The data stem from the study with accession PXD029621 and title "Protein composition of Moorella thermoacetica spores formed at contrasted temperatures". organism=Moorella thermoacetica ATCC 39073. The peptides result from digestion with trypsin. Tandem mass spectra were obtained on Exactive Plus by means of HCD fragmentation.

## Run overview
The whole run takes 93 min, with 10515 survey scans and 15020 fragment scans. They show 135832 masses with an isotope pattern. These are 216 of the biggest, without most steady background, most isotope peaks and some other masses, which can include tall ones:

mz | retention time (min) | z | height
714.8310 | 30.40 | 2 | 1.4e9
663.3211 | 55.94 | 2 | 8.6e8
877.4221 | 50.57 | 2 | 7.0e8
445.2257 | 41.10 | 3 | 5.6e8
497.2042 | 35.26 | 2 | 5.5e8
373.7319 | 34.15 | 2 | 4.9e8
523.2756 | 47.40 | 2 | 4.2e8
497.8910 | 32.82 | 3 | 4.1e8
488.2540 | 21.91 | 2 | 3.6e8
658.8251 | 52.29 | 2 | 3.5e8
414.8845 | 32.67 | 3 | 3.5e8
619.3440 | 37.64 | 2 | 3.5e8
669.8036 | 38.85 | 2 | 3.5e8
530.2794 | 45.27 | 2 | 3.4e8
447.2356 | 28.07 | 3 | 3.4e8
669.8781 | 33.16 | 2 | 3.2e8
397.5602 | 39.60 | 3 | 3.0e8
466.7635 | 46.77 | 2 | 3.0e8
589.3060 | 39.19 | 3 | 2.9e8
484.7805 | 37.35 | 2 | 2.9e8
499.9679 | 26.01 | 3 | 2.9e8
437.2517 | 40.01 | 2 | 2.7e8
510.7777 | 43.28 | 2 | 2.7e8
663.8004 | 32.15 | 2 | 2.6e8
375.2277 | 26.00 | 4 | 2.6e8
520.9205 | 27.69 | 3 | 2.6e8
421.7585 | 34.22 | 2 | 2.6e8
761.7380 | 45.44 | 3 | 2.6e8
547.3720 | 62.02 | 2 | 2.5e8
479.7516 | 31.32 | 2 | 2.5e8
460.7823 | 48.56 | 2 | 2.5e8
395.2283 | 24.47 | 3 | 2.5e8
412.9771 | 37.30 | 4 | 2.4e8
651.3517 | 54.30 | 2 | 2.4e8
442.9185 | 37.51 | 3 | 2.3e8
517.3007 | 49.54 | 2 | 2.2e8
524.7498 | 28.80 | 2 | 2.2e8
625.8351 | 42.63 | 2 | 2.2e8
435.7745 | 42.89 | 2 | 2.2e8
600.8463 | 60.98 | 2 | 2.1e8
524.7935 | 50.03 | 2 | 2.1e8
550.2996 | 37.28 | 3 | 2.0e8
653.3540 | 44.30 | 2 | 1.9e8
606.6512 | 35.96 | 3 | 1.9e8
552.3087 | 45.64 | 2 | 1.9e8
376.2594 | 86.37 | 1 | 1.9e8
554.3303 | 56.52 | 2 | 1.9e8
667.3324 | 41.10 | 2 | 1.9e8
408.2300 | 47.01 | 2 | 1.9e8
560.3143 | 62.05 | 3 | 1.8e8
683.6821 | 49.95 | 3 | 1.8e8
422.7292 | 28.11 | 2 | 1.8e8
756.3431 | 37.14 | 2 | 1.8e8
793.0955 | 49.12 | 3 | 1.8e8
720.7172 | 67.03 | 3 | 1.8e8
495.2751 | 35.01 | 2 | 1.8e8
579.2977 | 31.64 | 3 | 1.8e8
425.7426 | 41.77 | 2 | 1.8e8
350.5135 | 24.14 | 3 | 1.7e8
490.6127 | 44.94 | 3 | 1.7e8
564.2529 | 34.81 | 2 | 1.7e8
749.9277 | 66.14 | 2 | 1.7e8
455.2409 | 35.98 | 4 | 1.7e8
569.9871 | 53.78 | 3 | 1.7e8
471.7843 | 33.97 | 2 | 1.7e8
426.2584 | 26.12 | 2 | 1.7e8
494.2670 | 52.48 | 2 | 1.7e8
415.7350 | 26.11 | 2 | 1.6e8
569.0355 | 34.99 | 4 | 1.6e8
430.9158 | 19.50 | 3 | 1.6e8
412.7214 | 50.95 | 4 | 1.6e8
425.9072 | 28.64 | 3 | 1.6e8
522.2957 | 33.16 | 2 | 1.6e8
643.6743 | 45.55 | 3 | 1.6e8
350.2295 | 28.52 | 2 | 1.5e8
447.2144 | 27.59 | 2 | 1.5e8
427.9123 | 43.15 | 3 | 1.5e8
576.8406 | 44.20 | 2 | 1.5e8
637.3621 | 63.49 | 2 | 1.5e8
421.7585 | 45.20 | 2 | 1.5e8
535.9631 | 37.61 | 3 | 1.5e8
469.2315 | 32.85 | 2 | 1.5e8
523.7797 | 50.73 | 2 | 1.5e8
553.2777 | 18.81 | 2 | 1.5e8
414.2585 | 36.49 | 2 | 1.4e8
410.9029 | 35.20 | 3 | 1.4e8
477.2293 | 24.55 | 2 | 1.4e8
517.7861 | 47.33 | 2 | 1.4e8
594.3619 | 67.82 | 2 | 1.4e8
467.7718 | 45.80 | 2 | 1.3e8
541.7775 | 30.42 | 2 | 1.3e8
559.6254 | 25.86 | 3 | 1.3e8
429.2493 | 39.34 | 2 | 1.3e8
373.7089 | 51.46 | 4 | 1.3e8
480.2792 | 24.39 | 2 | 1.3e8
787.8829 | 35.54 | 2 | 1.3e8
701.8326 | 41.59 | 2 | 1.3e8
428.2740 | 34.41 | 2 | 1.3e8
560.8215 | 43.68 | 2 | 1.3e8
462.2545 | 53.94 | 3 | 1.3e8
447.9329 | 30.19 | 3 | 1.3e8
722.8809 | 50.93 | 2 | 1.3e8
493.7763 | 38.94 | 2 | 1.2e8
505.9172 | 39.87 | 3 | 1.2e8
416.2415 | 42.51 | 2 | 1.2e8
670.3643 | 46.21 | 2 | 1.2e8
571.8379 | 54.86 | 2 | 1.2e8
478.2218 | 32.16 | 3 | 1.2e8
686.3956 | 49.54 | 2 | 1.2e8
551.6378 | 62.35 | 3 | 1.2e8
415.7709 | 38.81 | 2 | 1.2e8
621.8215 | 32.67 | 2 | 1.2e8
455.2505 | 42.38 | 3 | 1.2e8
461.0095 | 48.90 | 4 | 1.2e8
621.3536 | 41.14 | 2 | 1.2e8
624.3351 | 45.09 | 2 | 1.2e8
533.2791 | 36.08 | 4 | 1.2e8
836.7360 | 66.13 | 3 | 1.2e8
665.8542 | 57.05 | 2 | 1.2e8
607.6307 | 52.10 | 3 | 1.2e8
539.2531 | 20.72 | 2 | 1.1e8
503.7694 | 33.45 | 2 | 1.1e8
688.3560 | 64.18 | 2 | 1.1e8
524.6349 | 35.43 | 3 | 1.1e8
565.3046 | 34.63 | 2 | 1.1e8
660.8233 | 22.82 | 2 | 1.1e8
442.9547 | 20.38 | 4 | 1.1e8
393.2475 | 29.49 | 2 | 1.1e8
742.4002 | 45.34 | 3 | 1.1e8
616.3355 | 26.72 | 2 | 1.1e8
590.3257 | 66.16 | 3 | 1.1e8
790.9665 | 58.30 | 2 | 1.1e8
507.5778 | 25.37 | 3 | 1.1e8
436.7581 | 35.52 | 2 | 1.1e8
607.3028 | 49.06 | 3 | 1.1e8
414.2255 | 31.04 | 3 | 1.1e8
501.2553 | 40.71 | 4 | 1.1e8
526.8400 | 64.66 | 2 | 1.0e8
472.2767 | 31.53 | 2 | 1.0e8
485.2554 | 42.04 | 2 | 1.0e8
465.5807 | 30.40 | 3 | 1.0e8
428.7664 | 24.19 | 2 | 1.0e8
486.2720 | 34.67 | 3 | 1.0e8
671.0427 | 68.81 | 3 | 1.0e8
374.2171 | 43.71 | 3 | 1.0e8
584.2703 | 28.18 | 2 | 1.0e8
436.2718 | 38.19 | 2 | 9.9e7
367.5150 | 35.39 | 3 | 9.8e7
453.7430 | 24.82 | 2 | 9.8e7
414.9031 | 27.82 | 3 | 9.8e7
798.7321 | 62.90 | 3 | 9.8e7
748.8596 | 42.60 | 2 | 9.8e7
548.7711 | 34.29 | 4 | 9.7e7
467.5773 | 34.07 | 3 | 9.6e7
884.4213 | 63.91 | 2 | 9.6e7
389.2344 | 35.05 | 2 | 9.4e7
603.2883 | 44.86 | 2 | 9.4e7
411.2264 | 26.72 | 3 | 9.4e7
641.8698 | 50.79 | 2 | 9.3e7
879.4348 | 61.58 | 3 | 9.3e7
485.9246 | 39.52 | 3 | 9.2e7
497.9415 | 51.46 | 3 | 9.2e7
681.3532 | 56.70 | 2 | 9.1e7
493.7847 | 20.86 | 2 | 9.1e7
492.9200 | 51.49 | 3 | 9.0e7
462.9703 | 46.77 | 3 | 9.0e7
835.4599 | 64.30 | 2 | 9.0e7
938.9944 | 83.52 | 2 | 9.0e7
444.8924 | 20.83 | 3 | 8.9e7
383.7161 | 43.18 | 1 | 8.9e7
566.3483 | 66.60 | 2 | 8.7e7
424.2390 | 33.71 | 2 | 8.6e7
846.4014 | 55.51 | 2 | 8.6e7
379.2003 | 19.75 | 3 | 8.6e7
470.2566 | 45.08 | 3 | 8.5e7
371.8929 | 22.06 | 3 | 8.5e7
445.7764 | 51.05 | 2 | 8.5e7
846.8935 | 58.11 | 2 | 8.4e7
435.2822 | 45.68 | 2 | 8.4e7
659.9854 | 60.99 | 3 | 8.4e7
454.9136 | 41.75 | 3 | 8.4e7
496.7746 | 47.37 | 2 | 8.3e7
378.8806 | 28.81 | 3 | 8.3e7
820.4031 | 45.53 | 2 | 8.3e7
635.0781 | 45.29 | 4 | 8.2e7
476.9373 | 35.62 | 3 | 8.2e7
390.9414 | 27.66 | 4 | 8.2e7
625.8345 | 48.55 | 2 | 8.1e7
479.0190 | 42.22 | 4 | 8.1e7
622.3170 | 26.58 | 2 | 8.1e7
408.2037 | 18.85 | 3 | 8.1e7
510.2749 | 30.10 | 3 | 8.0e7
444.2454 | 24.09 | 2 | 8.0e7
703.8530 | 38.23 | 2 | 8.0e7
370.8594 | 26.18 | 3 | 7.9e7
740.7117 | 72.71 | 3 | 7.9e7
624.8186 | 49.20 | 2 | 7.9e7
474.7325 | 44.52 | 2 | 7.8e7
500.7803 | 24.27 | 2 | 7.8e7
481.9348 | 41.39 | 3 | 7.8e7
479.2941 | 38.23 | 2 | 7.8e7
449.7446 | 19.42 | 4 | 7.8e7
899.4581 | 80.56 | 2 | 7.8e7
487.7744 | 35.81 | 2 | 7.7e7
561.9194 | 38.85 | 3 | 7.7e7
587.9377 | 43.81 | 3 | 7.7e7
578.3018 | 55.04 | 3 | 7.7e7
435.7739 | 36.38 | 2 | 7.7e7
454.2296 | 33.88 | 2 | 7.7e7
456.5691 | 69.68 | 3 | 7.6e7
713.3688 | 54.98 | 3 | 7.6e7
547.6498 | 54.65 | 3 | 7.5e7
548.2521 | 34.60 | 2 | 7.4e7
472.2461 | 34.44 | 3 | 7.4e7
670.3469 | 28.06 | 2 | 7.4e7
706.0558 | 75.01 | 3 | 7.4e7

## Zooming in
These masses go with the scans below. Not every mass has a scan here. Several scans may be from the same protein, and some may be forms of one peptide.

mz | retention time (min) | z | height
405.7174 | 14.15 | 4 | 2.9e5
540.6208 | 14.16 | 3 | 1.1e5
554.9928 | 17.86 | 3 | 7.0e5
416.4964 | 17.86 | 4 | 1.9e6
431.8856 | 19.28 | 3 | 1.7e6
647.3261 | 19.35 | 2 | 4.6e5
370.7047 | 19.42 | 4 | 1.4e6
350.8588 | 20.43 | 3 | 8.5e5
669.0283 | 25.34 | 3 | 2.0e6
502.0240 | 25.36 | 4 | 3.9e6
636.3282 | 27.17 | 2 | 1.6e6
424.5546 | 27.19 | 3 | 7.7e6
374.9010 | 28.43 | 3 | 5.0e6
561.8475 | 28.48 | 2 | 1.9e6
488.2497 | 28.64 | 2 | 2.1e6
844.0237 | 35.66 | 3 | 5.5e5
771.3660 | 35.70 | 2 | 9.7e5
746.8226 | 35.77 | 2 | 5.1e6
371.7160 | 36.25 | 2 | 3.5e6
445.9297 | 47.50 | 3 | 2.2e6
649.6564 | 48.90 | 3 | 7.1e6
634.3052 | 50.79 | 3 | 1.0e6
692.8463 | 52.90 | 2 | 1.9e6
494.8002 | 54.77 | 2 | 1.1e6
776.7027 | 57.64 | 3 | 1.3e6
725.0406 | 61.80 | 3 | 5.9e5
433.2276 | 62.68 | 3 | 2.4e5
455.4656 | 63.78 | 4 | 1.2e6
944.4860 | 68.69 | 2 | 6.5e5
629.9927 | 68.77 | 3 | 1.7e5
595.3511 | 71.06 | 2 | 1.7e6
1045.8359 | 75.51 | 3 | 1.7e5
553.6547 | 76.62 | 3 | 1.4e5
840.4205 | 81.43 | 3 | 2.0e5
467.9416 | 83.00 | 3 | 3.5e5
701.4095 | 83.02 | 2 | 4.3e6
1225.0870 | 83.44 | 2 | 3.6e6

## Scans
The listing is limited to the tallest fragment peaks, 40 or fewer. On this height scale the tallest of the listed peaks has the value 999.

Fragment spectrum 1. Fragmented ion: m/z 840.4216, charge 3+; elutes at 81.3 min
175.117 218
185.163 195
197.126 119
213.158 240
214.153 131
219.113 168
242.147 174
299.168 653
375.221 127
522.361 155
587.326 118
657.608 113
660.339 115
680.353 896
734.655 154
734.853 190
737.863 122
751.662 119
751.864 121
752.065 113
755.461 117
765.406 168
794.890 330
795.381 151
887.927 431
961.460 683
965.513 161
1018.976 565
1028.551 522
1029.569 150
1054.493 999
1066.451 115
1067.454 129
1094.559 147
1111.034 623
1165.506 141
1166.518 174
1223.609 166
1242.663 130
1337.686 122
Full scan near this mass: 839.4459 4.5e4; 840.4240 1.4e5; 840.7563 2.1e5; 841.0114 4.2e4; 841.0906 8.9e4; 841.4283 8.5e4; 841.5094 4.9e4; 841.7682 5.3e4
Proposed sequence: GLQIADFWNDGELTLGC[Carbamidomethyl]IAGGRR
ID confidence: 90%
From: Radical SAM (Moth_0231, Q2RLX3)
Explained peaks: y19(2+) = 1054.493, y13(2+) = 680.353, y17(2+) = 961.460, b3 = 299.168, y20(2+) = 1111.034, y18(2+) = 1018.976, y16(2+) = 887.927, y15(2+) = 794.890, y1 = 175.117, int. LQ = 242.147, int. LQ-28 = 214.153, y14(2+) = 737.863, y11(2+) = 587.326

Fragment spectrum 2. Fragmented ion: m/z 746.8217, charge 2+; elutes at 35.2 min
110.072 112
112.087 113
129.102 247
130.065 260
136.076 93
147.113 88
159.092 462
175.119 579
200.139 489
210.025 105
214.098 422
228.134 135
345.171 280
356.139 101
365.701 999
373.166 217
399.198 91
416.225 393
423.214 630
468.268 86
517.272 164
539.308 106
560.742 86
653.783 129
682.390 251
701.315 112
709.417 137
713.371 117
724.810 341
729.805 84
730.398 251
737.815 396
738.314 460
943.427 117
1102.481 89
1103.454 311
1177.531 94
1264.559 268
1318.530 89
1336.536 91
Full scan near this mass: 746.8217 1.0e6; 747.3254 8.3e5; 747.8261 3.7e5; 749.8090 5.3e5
Proposed sequence: none found

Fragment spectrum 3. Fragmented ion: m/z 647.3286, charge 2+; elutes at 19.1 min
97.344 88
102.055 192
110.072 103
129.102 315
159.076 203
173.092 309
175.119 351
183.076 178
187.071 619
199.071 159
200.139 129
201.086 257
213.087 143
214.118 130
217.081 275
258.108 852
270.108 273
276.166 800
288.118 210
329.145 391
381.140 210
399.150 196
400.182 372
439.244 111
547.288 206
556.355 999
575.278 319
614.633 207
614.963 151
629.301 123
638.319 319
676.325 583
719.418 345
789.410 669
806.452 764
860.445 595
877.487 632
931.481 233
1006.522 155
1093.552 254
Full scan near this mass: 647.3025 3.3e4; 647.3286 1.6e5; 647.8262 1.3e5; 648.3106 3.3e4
Proposed sequence: EASEASYPGVKR
ID confidence: 99%
From: MobA-like NTP transferase domain-containing protein (Moth_0074, Q2RMC6)
Explained peaks: y5 = 556.355, y7 = 806.452, y8 = 877.487, y1 = 175.119, y6 = 719.418, parent-18(2+) = 638.319, a2 = 173.092, int. SE = 217.081, b3-18 = 270.108, b2 = 201.086, y10 = 1093.552, b3 = 288.118, y10(2+) = 547.288, int. AS = 159.076, b4-18 = 399.150, a1 = 102.055, b2-18 = 183.076, int. SE-18 = 199.071, y9 = 1006.522, y8(2+) = 439.244

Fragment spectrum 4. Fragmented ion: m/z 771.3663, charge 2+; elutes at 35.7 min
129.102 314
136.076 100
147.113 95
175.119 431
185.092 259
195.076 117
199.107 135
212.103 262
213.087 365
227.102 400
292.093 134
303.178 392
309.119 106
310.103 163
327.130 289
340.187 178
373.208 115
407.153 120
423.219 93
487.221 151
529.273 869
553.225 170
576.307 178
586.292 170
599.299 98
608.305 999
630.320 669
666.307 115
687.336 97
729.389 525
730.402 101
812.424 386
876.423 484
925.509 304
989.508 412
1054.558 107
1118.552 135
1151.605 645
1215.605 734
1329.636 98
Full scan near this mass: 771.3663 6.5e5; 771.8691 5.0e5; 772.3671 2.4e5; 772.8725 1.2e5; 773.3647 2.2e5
Proposed sequence: DPNPELM[Oxidation]VTPEQR
ID confidence: 99%
From: Radical SAM (Moth_0231, Q2RLX3)
Explained peaks: y10(2+) = 608.305, y4 = 529.273, y10 = 1215.605, y5 = 630.320, y10-64 = 1151.605, y6 = 729.389, y7 = 876.423, y1 = 175.119, y8 = 989.508, int. PE = 227.102, y2 = 303.178, y7-64 = 812.424, b2 = 213.087, y8-64 = 925.509, b3 = 327.130, int. PN = 212.103, a2 = 185.092, int. PEL = 340.187, y10-64(2+) = 576.307, int. PELM[Oxidation]V = 586.292, b5 = 553.225, b3-17 = 310.103, int. PELM[Oxidation] = 487.221, int. TP = 199.107, y9 = 1118.552, b4-17 = 407.153, b2-18 = 195.076, b6 = 666.307, y9-64 = 1054.558, b3-18 = 309.119, y10-18(2+) = 599.299, y11 = 1329.636, int. PELM[Oxidation]VT = 687.336

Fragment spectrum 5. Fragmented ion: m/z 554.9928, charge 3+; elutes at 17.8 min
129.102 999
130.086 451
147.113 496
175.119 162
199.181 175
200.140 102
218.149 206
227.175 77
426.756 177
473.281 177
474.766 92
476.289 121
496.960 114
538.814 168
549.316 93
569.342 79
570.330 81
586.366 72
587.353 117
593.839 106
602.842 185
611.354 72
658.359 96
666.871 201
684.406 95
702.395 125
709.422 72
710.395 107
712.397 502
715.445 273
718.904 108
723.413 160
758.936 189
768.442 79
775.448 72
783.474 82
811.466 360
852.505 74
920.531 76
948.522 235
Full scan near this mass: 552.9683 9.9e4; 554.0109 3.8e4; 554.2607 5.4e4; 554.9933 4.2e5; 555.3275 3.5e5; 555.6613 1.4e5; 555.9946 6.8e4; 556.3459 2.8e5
Proposed sequence: LLAREEVHKQQIAK
ID confidence: 99%
From: Radical SAM (Moth_0231, Q2RLX3)
Explained peaks: y1-18 = 129.102, b6 = 712.397, y1 = 147.113, y1-17 = 130.086, b7 = 811.466, y6 = 715.445, b8 = 948.522, y2 = 218.149, b11(2+) = 666.871, b13(2+) = 758.936, b10(2+) = 602.842, y7(2+) = 426.756, a2 = 199.181, b9(2+) = 538.814, b12(2+) = 723.413, y8(2+) = 476.289, y5 = 587.353, y12(2+) = 718.904, b10-18(2+) = 593.839, y2-18 = 200.140, b11-17(2+) = 658.359, a6 = 684.406, parent-17(3+) = 549.316, b8(2+) = 474.766, a7 = 783.474, b2 = 227.175, a8 = 920.531, y7 = 852.505, y13(2+) = 775.448

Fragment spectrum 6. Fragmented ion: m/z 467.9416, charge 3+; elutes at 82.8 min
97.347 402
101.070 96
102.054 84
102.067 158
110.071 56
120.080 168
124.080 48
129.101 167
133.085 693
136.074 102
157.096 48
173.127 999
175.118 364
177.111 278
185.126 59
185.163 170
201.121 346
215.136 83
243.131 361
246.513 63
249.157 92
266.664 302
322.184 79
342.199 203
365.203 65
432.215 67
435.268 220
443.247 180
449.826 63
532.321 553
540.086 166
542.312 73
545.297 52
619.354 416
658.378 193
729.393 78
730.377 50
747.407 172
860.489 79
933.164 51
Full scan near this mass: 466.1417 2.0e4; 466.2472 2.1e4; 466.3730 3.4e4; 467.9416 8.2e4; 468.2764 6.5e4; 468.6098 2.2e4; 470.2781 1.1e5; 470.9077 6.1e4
Proposed sequence: SLLEVLQSPLFR
ID confidence: 99%
From: Radical SAM (Moth_0231, Q2RLX3)
Explained peaks: a2 = 173.127, y4 = 532.321, y5 = 619.354, y1 = 175.118, int. LE = 243.131, b2 = 201.121, y4(2+) = 266.664, y3 = 435.268, int. LEV = 342.199, b4 = 443.247, y6 = 747.407, F immonium = 120.080, Q immonium = 101.070, E immonium = 102.054, int. LE-28 = 215.136, y2 = 322.184, y7 = 860.489, y6-18 = 729.393, b5 = 542.312, y6-18(2+) = 365.203, y6-17 = 730.377

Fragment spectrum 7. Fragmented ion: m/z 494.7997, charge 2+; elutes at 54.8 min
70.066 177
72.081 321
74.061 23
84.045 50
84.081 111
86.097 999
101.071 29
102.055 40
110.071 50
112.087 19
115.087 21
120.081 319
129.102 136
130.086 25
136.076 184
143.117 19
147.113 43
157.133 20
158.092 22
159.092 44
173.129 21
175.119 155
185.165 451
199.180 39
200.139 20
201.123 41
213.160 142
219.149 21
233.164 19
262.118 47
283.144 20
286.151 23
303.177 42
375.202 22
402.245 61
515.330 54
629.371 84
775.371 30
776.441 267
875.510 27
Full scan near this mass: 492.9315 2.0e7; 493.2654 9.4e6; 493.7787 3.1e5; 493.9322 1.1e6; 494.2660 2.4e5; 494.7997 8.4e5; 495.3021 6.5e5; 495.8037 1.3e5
Proposed sequence: LVFNLVQR
ID confidence: 99%
From: RNA polymerase sigma factor (Moth_1496, Q2RID4)
Explained peaks: L/I immonium = 86.097, a2 = 185.165, V immonium = 72.081, F immonium = 120.081, y6 = 776.441, y1 = 175.119, b2 = 213.160, y5 = 629.371, y3 = 402.245, y4 = 515.330, Q-17 immonium = 84.045, int. FN = 262.118, y2 = 303.177, Q immonium = 101.071, y7 = 875.510, y2-17 = 286.151, int. FNL = 375.202, y1-17 = 158.092, R-17 immonium = 112.087

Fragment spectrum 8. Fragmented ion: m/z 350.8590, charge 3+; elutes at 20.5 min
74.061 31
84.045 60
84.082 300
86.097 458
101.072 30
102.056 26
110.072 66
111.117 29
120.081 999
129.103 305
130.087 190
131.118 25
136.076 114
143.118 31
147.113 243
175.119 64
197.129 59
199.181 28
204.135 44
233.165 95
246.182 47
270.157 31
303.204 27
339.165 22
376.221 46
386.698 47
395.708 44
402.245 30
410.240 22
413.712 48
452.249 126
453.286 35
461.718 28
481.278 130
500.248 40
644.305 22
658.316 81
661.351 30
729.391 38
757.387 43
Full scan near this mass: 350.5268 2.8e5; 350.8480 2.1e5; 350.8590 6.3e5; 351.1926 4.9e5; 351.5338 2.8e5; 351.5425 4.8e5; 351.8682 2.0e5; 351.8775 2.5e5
Proposed sequence: FLRDDSAVK
ID confidence: 95%
From: RNA polymerase sigma factor (Moth_1496, Q2RID4)
Explained peaks: F immonium = 120.081, L/I immonium = 86.097, y1-18 = 129.103, K-17 immonium = 84.082, y1 = 147.113, y1-17 = 130.087, y8(2+) = 452.249, a2 = 233.165, y7-18(2+) = 386.698, y2 = 246.182, y7(2+) = 395.708, int. LRDD = 500.248, y1(2+) = 74.061

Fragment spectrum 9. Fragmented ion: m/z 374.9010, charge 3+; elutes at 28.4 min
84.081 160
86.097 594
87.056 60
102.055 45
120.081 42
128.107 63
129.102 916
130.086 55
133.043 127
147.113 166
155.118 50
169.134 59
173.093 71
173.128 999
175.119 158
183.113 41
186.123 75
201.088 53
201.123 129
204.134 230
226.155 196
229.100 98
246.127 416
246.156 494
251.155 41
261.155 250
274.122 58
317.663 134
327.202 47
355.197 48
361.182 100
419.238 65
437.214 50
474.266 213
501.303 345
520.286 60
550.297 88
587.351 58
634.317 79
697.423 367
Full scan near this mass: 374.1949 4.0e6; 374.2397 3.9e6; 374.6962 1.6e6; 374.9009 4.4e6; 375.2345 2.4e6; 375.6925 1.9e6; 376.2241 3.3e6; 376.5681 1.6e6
Proposed sequence: SIPKPVPSGIK
ID confidence: 85%
Competing matches: something unlisted 15%
From: Major facilitator superfamily MFS_1 (Moth_1590, Q2RI43)
Explained peaks: a2 = 173.128, y1-18 = 129.102, L/I immonium = 86.097, y7 = 697.423, y5 = 501.303, y1 = 147.113, K-17 immonium = 84.081, b2 = 201.123, y1-17 = 130.086, int. PSGI = 355.197, y5(2+) = 251.155, b2-18 = 183.113

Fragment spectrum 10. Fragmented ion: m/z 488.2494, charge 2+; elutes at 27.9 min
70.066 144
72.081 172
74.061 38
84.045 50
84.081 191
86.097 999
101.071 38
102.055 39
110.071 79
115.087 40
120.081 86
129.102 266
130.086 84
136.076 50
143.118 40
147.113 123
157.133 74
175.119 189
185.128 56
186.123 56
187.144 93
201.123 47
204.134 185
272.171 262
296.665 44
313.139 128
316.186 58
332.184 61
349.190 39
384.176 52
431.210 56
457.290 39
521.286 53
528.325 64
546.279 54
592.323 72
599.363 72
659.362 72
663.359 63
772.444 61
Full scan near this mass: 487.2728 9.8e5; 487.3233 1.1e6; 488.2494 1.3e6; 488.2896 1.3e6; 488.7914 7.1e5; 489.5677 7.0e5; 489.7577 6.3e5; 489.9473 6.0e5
Proposed sequence: LSEM[Oxidation]NLPR
ID confidence: 90%
From: RNA polymerase sigma factor (Moth_1496, Q2RID4)
Explained peaks: L/I immonium = 86.097, y2 = 272.171, y1 = 175.119, P immonium = 70.066, E-18 immonium = 84.045, b2 = 201.123, E immonium = 102.055

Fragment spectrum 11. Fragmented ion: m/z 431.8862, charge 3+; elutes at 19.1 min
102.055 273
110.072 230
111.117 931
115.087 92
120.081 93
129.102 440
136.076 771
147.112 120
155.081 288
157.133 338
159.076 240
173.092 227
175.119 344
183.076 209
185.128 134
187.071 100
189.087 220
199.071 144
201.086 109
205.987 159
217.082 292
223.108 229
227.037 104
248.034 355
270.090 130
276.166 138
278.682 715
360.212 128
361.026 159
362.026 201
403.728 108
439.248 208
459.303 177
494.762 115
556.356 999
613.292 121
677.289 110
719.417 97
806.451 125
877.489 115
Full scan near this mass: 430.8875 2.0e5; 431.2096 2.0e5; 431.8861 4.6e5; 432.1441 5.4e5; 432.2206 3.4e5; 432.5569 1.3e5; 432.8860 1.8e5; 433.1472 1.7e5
The same neutral mass as scan 3, at another charge and at about the same time. Recurring here: that scan's b2, y1, y5, y6, y7, y8 and y8(2+).
Proposed sequence: EASEASYPGVKR
ID confidence: 99%
From: MobA-like NTP transferase domain-containing protein (Moth_0074, Q2RMC6)
Explained peaks: y5 = 556.356, Y immonium = 136.076, y5(2+) = 278.682, y1 = 175.119, int. SE = 217.082, int. PG = 155.081, a1 = 102.055, int. AS = 159.076, a2 = 173.092, int. SE-28 = 189.087, b2-18 = 183.076, y8(2+) = 439.248, y4 = 459.303, int. SE-18 = 199.071, y6(2+) = 360.212, y7 = 806.451, y8 = 877.489, y9-18(2+) = 494.762, b2 = 201.086, y7(2+) = 403.728, y6 = 719.417

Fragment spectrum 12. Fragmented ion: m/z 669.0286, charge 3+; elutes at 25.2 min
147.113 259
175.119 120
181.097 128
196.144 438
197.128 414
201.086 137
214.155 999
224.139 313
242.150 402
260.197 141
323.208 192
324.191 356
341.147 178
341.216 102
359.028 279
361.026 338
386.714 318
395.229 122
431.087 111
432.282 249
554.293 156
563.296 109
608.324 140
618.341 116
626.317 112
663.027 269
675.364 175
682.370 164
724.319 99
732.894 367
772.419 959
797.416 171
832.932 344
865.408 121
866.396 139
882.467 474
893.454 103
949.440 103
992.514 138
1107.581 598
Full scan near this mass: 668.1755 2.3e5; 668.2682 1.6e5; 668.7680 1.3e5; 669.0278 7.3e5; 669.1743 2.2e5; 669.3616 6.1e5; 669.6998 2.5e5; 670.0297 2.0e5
Proposed sequence: QIVAETGAKPTHPGADTALK
ID confidence: 99%
From: Radical SAM (Moth_0231, Q2RLX3)
Explained peaks: a2 = 214.155, y8 = 772.419, y11 = 1107.581, y18(2+) = 882.467, b2 = 242.150, y15(2+) = 732.894, b3-17 = 324.191, y17(2+) = 832.932, y8(2+) = 386.714, b2-18 = 224.139, parent-18(3+) = 663.027, y1 = 147.113, y4 = 432.282, b3-18 = 323.208, int. PGAD = 341.147, y7 = 675.364, y16(2+) = 797.416, y14(2+) = 682.370, y11(2+) = 554.293, y2 = 260.197, b12-18(2+) = 608.324, y10-18 = 992.514, int. AE = 201.086, b4-17 = 395.229, y6 = 618.341, b3 = 341.216

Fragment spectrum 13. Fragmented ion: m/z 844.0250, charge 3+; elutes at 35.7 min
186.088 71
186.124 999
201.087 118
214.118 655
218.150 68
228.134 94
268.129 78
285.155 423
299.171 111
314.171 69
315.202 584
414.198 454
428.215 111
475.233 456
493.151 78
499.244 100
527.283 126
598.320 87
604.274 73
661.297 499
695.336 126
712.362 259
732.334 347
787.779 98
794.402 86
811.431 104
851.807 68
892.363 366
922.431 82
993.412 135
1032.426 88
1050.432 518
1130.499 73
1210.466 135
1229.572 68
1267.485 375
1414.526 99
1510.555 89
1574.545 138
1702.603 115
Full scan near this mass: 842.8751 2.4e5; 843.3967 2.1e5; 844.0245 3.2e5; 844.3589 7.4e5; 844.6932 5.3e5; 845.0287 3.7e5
Proposed sequence: no confident match

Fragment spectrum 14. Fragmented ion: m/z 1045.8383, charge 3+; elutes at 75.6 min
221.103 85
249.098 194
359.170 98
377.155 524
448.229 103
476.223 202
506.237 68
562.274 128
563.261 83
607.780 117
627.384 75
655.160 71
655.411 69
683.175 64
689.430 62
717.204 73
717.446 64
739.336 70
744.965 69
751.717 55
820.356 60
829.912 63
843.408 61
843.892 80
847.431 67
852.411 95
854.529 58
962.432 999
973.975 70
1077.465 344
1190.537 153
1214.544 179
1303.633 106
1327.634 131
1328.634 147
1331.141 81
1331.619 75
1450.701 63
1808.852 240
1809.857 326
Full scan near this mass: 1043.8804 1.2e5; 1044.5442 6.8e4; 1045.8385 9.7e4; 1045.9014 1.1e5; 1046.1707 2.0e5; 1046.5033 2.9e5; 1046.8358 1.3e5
Proposed sequence: [Gln->pyro-Glu]-QHQVSQETGVHIPNFFLLDPTSDC[Carbamidomethyl]NLR
ID confidence: 99%
From: Radical SAM (Moth_0231, Q2RLX3)
Explained peaks: y8 = 962.432, b3 = 377.155, y9 = 1077.465, y15 M+1 = 1809.857, y15 = 1808.852, b4 = 476.223, b2 = 249.098, b11 = 1214.544, y10 = 1190.537, b12 M+1 = 1328.634, b12 = 1327.634, y4 = 562.274, b11(2+) = 607.780, y11 = 1303.633, a4 = 448.229, int. PNF = 359.170, a2 = 221.103, b5 = 563.261, int. PNFF = 506.237, y12 = 1450.701, b15(2+) = 843.408, b7 = 820.356

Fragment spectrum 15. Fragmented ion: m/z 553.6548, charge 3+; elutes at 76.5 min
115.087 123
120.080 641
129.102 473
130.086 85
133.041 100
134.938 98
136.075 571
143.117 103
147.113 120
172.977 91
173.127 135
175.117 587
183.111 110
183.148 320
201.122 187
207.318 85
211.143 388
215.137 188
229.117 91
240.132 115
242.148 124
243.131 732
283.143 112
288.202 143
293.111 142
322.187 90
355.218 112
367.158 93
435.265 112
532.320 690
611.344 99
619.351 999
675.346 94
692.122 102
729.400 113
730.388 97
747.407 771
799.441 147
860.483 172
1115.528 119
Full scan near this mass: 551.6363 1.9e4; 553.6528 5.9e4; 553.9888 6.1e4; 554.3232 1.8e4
Compared with scan 6, this peptide measures about 257.14 Da heavier. Shared peaks include scan 6's y1, y2, y3, y4, y5, y6 and y7. Moved by the same mass: scan 6's b5 to 799.441 (b7 here).
Proposed sequence: EKSLLEVLQSPLFR
ID confidence: 98%
From: Radical SAM (Moth_0231, Q2RLX3)
Explained peaks: y5 = 619.351, y6 = 747.407, int. LE = 243.131, y4 = 532.320, F immonium = 120.080, y1 = 175.117, int. PL = 211.143, int. PL-28 = 183.148, int. LE-28 = 215.137, int. SL = 201.122, y7 = 860.483, b7 = 799.441, int. SL-28 = 173.127, int. LQ = 242.148, b2-18 = 240.132, y6-18 = 729.400, y3 = 435.265, int. SL-18 = 183.111, y6-17 = 730.388, int. EV = 229.117, y2 = 322.187

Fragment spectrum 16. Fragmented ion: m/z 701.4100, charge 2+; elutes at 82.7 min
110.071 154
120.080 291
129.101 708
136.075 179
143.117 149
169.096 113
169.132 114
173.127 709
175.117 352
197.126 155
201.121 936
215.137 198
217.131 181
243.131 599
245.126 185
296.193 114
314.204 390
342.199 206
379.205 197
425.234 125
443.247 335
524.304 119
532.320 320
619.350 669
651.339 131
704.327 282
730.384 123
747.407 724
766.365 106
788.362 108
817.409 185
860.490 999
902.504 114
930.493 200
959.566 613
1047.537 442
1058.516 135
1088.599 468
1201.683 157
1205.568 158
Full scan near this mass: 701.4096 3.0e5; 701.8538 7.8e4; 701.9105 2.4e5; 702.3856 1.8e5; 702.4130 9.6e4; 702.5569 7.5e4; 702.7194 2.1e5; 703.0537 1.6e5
Same neutral mass as scan 6, at another charge and at about the same time. Recurring here: scan 6's b2, b4, y1, y4, y5, y6 and y7.
Proposed sequence: SLLEVLQSPLFR
ID confidence: 99%
From: Radical SAM (Moth_0231, Q2RLX3)
Explained peaks: y7 = 860.490, b2 = 201.121, y6 = 747.407, a2 = 173.127, y5 = 619.350, y8 = 959.566, int. LE = 243.131, y9 = 1088.599, b3 = 314.204, y1 = 175.117, b4 = 443.247, y4 = 532.320, F immonium = 120.080, int. LEV = 342.199, int. LE-28 = 215.137, y10 = 1201.683, b4-18 = 425.234, y6-17 = 730.384, b5-18 = 524.304, b3-18 = 296.193
Probably co-isolated: FRGDLDLLKPALDFLESR/3 at m/z 702.39, with y5 = 651.339, b6 = 704.327, y6 = 766.365, b7 = 817.409, b8 = 930.493, y9 = 1047.537

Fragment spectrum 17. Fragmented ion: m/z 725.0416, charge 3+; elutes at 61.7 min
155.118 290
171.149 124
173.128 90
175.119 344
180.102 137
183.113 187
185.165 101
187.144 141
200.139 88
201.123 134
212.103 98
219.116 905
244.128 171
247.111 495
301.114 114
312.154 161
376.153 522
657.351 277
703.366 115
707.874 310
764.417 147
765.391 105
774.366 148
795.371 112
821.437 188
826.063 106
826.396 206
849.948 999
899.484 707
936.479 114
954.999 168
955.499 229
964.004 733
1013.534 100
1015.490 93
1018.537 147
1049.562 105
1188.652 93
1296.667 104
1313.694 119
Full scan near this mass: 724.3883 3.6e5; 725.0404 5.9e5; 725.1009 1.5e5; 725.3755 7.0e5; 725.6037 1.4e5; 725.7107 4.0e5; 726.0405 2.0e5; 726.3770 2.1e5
Proposed sequence: M[Oxidation]VEVGNITPAISLEGWRER
ID confidence: 99%
From: Radical SAM (Moth_0231, Q2RLX3)
Explained peaks: y15(2+) = 849.948, a2 = 219.116, y17(2+) = 964.004, y16(2+) = 899.484, b3 = 376.153, b2 = 247.111, y1 = 175.119, y12(2+) = 707.874, y11(2+) = 657.351, y17-17(2+) = 955.499, y14(2+) = 821.437, b2-64 = 183.113, y17-18(2+) = 954.999, b3-64 = 312.154, y13(2+) = 764.417, int. IS = 201.123, y11 = 1313.694, y5 = 703.366, y11-17 = 1296.667, y18(2+) = 1013.534, y8-17 = 1015.490, int. IS-28 = 173.128

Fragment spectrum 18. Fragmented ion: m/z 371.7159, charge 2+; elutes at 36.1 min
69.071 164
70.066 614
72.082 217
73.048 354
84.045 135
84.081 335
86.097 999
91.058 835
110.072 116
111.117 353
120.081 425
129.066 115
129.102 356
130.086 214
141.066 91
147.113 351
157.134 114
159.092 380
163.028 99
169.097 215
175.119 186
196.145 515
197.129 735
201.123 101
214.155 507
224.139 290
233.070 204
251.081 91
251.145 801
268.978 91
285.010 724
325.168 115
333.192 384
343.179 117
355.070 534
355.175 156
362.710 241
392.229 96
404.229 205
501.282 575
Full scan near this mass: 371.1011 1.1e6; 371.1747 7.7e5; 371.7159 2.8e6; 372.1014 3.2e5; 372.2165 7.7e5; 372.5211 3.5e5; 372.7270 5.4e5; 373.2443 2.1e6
Proposed sequence: not identified

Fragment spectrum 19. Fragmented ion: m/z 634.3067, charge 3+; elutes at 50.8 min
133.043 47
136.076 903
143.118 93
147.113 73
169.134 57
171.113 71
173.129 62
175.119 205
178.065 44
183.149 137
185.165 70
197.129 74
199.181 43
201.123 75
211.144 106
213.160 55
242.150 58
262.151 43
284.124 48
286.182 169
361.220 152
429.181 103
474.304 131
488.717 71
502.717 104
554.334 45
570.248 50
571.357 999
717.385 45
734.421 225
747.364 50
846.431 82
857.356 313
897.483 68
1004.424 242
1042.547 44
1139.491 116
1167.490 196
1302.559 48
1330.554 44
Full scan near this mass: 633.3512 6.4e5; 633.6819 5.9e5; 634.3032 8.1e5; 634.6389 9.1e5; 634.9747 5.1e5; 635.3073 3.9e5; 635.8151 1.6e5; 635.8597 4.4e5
Proposed sequence: C[Carbamidomethyl]QERPADFYYPIVSR
ID confidence: 99%
From: MobA-like NTP transferase domain-containing protein (Moth_0074, Q2RMC6)
Explained peaks: y5 = 571.357, Y immonium = 136.076, b7 = 857.356, b8 = 1004.424, y6 = 734.421, y1 = 175.119, b9 = 1167.490, y5(2+) = 286.182, y3 = 361.220, int. PI-28 = 183.149, y4 = 474.304, a9 = 1139.491, int. PI = 211.144, b8(2+) = 502.717, b7(2+) = 429.181, int. IV-28 = 185.165, y7 = 897.483, int. IV = 213.160, int. PAD = 284.124, a10 = 1302.559, a1 = 133.043, y5-17 = 554.334, b10 = 1330.554, y2 = 262.151

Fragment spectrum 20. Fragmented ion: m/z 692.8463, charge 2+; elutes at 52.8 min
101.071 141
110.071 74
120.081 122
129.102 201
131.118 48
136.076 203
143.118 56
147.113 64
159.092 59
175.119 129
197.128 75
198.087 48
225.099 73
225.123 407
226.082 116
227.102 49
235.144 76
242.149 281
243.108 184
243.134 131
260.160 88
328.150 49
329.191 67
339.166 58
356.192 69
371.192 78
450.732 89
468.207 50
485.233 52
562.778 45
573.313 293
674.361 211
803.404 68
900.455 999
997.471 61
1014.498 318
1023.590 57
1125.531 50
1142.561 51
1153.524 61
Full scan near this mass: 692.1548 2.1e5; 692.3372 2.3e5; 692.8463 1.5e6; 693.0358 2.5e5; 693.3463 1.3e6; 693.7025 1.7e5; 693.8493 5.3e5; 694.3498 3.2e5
Proposed sequence: [Acetyl]-SIQNPETPFGPR
ID confidence: 99%
From: Major facilitator superfamily MFS_1 (Moth_1590, Q2RI43)
Explained peaks: y8 = 900.455, b2-18 = 225.123, y9 = 1014.498, y5 = 573.313, int. IQ = 242.149, y6 = 674.361, int. QN = 243.108, Q immonium = 101.071, b2 = 243.134, y1 = 175.119, F immonium = 120.081, y8(2+) = 450.732, b3 = 371.192, int. IQN = 356.192, y7 = 803.404, y3 = 329.191, y9-17 = 997.471, b4 = 485.233, y10 = 1142.561, y10-17 = 1125.531, b4-17 = 468.207, int. PE = 227.102, int. PET = 328.150, y10-18(2+) = 562.778

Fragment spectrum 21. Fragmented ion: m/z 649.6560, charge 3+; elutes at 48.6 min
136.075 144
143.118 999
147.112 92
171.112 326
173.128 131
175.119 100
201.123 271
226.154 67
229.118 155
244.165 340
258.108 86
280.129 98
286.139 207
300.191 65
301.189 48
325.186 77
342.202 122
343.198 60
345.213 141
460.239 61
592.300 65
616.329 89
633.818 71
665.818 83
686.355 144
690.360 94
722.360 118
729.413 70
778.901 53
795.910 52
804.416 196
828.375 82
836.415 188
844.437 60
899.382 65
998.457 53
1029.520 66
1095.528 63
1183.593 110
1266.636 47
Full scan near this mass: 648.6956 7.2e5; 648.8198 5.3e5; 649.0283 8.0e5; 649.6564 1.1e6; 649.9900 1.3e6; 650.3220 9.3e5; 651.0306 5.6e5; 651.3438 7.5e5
Proposed sequence: no reliable match

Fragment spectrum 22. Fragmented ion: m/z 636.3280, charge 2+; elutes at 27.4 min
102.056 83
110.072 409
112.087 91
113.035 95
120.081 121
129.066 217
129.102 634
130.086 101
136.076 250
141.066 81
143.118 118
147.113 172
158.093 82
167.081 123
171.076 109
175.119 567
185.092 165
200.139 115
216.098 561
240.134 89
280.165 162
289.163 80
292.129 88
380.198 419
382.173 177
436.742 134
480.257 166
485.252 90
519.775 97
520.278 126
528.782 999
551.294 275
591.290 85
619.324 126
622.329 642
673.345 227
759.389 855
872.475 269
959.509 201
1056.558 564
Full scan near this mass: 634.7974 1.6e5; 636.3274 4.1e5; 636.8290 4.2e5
Proposed sequence: TNPSIHAYVNR
ID confidence: 99%
From: Radical SAM (Moth_0231, Q2RLX3)
Explained peaks: y9(2+) = 528.782, y6 = 759.389, y5 = 622.329, y1 = 175.119, y9 = 1056.558, b2 = 216.098, y6(2+) = 380.198, H immonium = 110.072, y4 = 551.294, y7 = 872.475, Y immonium = 136.076, y8 = 959.509, b4-18 = 382.173, y8(2+) = 480.257, int. PS = 185.092, y7(2+) = 436.742, y9-18(2+) M+1 = 520.278, int. PS-18 = 167.081, y9-18(2+) = 519.775, R-17 immonium = 112.087, int. IHAY = 485.252, y1-17 = 158.093, y2 = 289.163

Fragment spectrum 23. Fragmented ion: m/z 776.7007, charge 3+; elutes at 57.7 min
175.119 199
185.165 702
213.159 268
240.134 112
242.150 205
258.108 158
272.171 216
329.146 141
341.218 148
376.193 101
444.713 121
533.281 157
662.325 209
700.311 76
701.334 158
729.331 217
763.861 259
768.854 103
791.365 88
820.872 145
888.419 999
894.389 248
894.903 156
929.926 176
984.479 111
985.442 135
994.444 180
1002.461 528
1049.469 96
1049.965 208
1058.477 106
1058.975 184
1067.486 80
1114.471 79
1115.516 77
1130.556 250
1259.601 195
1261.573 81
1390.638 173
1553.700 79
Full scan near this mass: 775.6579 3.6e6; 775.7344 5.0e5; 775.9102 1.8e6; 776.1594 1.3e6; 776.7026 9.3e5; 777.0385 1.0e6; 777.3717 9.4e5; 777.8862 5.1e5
Proposed sequence: VLQEAFSYMEKNPEENFPR
ID confidence: 99%
From: Radical SAM (Moth_0231, Q2RLX3)
Explained peaks: y7 = 888.419, a2 = 185.165, y8 = 1002.461, b2 = 213.159, y9 = 1130.556, y2 = 272.171, y5 = 662.325, y17-17(2+) = 1049.965, int. LQ = 242.150, y1 = 175.119, y10 = 1259.601, y17(2+) M+1 = 1058.975, y16(2+) = 994.444, y15(2+) = 929.926, y11 = 1390.638, int. QE = 258.108, y4 = 533.281, b3 = 341.218, y13(2+) = 820.872, int. QEA = 329.146, y8-17 = 985.442, y7(2+) = 444.713, y17(2+) = 1058.477, y17-18(2+) = 1049.469, y6 = 791.365, y12 = 1553.700

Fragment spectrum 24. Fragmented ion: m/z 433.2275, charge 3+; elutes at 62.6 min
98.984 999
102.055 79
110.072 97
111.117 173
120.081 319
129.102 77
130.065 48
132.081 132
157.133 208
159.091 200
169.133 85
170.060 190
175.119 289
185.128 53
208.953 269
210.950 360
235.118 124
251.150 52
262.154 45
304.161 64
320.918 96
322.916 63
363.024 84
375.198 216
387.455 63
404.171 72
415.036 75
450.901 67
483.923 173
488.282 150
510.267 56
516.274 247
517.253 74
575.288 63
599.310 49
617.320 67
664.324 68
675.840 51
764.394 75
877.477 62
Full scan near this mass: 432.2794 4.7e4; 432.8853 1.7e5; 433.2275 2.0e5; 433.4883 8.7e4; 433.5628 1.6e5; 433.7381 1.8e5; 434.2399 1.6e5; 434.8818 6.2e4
Proposed sequence: WPHLFELAER
ID confidence: 99%
From: Radical SAM (Moth_0231, Q2RLX3)
Explained peaks: F immonium = 120.081, y1 = 175.119, b4-18 = 516.274, y3 = 375.198, W immonium = 159.091, y4 = 488.282, H immonium = 110.072, E immonium = 102.055, y6 = 764.394, y5 = 617.320, y2 = 304.161, y7 = 877.477, y5-18 = 599.310

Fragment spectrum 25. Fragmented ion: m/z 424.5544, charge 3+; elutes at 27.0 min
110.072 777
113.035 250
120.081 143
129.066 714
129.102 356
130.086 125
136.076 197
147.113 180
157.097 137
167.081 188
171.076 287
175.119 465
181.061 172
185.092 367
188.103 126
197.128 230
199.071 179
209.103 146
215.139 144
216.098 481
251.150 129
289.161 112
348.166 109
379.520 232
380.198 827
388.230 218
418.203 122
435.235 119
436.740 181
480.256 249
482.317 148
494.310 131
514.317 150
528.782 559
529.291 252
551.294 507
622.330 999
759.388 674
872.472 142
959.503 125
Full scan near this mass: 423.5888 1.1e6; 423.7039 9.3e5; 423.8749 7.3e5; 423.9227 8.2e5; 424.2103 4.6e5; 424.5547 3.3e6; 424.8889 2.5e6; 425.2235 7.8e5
The same neutral mass as scan 22, in a different charge state and at about the same time. The peaks in common include that scan's y5, y6, y6(2+), y7, y7(2+), y8, y8(2+) and y9(2+).
Proposed sequence: TNPSIHAYVNR
ID confidence: 99%
From: Radical SAM (Moth_0231, Q2RLX3)
Explained peaks: y5 = 622.330, y6(2+) = 380.198, H immonium = 110.072, y6 = 759.388, y9(2+) = 528.782, y4 = 551.294, b2 = 216.098, y1 = 175.119, int. PS = 185.092, y8(2+) = 480.256, y3 = 388.230, Y immonium = 136.076, int. PS-18 = 167.081, y7(2+) = 436.740, b2-17 = 199.071, int. HA = 209.103, y7 = 872.472, int. PS-28 = 157.097, int. IH = 251.150, a2 = 188.103, y8 = 959.503, int. PSIH = 435.235, y2 = 289.161

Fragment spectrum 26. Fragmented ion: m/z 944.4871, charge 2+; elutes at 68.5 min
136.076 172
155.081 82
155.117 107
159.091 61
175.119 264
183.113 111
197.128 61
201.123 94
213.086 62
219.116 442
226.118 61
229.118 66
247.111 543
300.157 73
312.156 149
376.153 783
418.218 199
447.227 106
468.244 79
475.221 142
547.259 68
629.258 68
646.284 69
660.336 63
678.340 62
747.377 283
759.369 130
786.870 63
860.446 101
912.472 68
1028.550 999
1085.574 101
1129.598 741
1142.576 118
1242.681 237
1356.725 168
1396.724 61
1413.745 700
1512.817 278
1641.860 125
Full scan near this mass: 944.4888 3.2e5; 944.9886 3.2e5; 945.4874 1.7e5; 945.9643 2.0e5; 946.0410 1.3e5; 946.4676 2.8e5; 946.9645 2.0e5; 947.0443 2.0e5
Compared with scan 17, this peptide measures about 285.14 Da lighter. The peaks in common include scan 17's b2, b3 and y1. Shifted by that mass: that scan's y5 to 418.218 (y3 here), y11 to 1028.550 (y9 here).
Proposed sequence: M[Oxidation]VEVGNITPAISLEGWR
ID confidence: 99%
From: Radical SAM (Moth_0231, Q2RLX3)
Explained peaks: y9 = 1028.550, b3 = 376.153, y10 = 1129.598, y13 = 1413.745, b2 = 247.111, a2 = 219.116, y6 = 747.377, y14 = 1512.817, y1 = 175.119, y11 = 1242.681, y3 = 418.218, y12 = 1356.725, b3-64 = 312.156, b4 = 475.221, b7 = 759.369, y15 = 1641.860, b2-64 = 183.113, a4 = 447.227, int. IS = 201.123, b5-64 = 468.244, int. LEG = 300.157, b6 = 646.284, b6-17 = 629.258, y4 = 547.259, int. VE = 229.118, W immonium = 159.091, y13-17 = 1396.724

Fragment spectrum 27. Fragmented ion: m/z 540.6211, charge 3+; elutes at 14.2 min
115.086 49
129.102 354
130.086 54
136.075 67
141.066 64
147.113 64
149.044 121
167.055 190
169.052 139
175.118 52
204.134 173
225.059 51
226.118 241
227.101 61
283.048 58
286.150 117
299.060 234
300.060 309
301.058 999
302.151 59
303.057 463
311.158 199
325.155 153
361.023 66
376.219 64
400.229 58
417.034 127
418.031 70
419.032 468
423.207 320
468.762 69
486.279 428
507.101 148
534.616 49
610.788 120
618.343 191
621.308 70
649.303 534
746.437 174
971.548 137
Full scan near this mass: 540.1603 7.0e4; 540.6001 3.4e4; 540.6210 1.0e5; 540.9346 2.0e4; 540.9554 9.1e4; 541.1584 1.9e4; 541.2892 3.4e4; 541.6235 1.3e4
Proposed sequence: ERHPEPQKELTAGK
ID confidence: 99%
From: Radical SAM (Moth_0231, Q2RLX3)
Explained peaks: b5 = 649.303, y9(2+) = 486.279, y1-18 = 129.102, b3 = 423.207, y6 = 618.343, y7 = 746.437, y2 = 204.134, b5(2+) = 325.155, y9 = 971.548, b2 = 286.150, a5 = 621.308, y4 = 376.219, y1 = 147.113, y1-17 = 130.086, parent-18(3+) = 534.616

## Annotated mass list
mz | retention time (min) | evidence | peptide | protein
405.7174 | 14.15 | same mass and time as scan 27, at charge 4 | ERHPEPQKELTAGK | Radical SAM (Q2RLX3)
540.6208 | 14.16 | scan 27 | ERHPEPQKELTAGK | Radical SAM (Q2RLX3)
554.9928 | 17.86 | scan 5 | LLAREEVHKQQIAK | Radical SAM (Q2RLX3)
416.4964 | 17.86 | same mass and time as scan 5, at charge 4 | LLAREEVHKQQIAK | Radical SAM (Q2RLX3)
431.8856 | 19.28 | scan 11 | EASEASYPGVKR | MobA-like NTP transferase domain-containing protein (Q2RMC6)
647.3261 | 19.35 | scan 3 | EASEASYPGVKR | MobA-like NTP transferase domain-containing protein (Q2RMC6)
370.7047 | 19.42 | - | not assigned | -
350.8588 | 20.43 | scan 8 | FLRDDSAVK | RNA polymerase sigma factor (Q2RID4)
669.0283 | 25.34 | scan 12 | QIVAETGAKPTHPGADTALK | Radical SAM (Q2RLX3)
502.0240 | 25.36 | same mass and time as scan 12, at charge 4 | QIVAETGAKPTHPGADTALK | Radical SAM (Q2RLX3)
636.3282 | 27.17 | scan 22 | TNPSIHAYVNR | Radical SAM (Q2RLX3)
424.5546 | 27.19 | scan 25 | TNPSIHAYVNR | Radical SAM (Q2RLX3)
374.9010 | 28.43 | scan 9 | SIPKPVPSGIK | Major facilitator superfamily MFS_1 (Q2RI43)
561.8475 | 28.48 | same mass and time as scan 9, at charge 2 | SIPKPVPSGIK | Major facilitator superfamily MFS_1 (Q2RI43)
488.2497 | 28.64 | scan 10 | LSEM[Oxidation]NLPR | RNA polymerase sigma factor (Q2RID4)
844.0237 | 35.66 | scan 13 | not assigned | -
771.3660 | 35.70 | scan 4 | DPNPELM[Oxidation]VTPEQR | Radical SAM (Q2RLX3)
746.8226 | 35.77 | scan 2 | not assigned | -
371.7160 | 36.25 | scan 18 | not assigned | -
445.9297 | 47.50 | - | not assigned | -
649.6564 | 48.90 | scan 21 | not assigned | -
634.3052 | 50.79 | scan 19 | C[Carbamidomethyl]QERPADFYYPIVSR | MobA-like NTP transferase domain-containing protein (Q2RMC6)
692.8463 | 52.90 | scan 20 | [Acetyl]-SIQNPETPFGPR | Major facilitator superfamily MFS_1 (Q2RI43)
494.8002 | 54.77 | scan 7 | LVFNLVQR | RNA polymerase sigma factor (Q2RID4)
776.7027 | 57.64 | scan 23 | VLQEAFSYMEKNPEENFPR | Radical SAM (Q2RLX3)
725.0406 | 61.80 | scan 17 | M[Oxidation]VEVGNITPAISLEGWRER | Radical SAM (Q2RLX3)
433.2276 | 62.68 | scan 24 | WPHLFELAER | Radical SAM (Q2RLX3)
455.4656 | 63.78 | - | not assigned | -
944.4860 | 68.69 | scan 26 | M[Oxidation]VEVGNITPAISLEGWR | Radical SAM (Q2RLX3)
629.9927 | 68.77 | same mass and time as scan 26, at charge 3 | M[Oxidation]VEVGNITPAISLEGWR | Radical SAM (Q2RLX3)
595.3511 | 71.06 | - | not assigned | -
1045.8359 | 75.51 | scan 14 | [Gln->pyro-Glu]-QHQVSQETGVHIPNFFLLDPTSDC[Carbamidomethyl]NLR | Radical SAM (Q2RLX3)
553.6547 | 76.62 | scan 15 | EKSLLEVLQSPLFR | Radical SAM (Q2RLX3)
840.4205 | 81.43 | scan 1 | GLQIADFWNDGELTLGC[Carbamidomethyl]IAGGRR | Radical SAM (Q2RLX3)
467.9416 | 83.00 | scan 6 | SLLEVLQSPLFR | Radical SAM (Q2RLX3)
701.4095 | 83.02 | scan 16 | SLLEVLQSPLFR | Radical SAM (Q2RLX3)
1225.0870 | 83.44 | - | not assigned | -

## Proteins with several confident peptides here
- Scans 1, 4, 5, 6, 12, 14, 15, 16, 17, 22, 23, 24, 25, 26 and 27: 13 peptides of Radical SAM (Moth_0231, Q2RLX3). These scans cover residues 36-54, 61-74, 81-91, 119-145, 190-199, 222-240, 309-321, 336-358, 383-396, 423-442 and 466-479 of its 479 residues.
- Scans 3, 11 and 19: 2 peptides of MobA-like NTP transferase domain-containing protein (Moth_0074, Q2RMC6). These scans cover residues 106-132 of its 250 residues.
- Scans 7, 8 and 10: 3 peptides of RNA polymerase sigma factor (Moth_1496, Q2RID4). These scans cover residues 3-10, 44-51 and 100-108 of its 270 residues.
- Scans 9 and 20: 2 peptides of Major facilitator superfamily MFS_1 (Moth_1590, Q2RI43). These scans cover residues 2-13 and 411-421 of its 431 residues.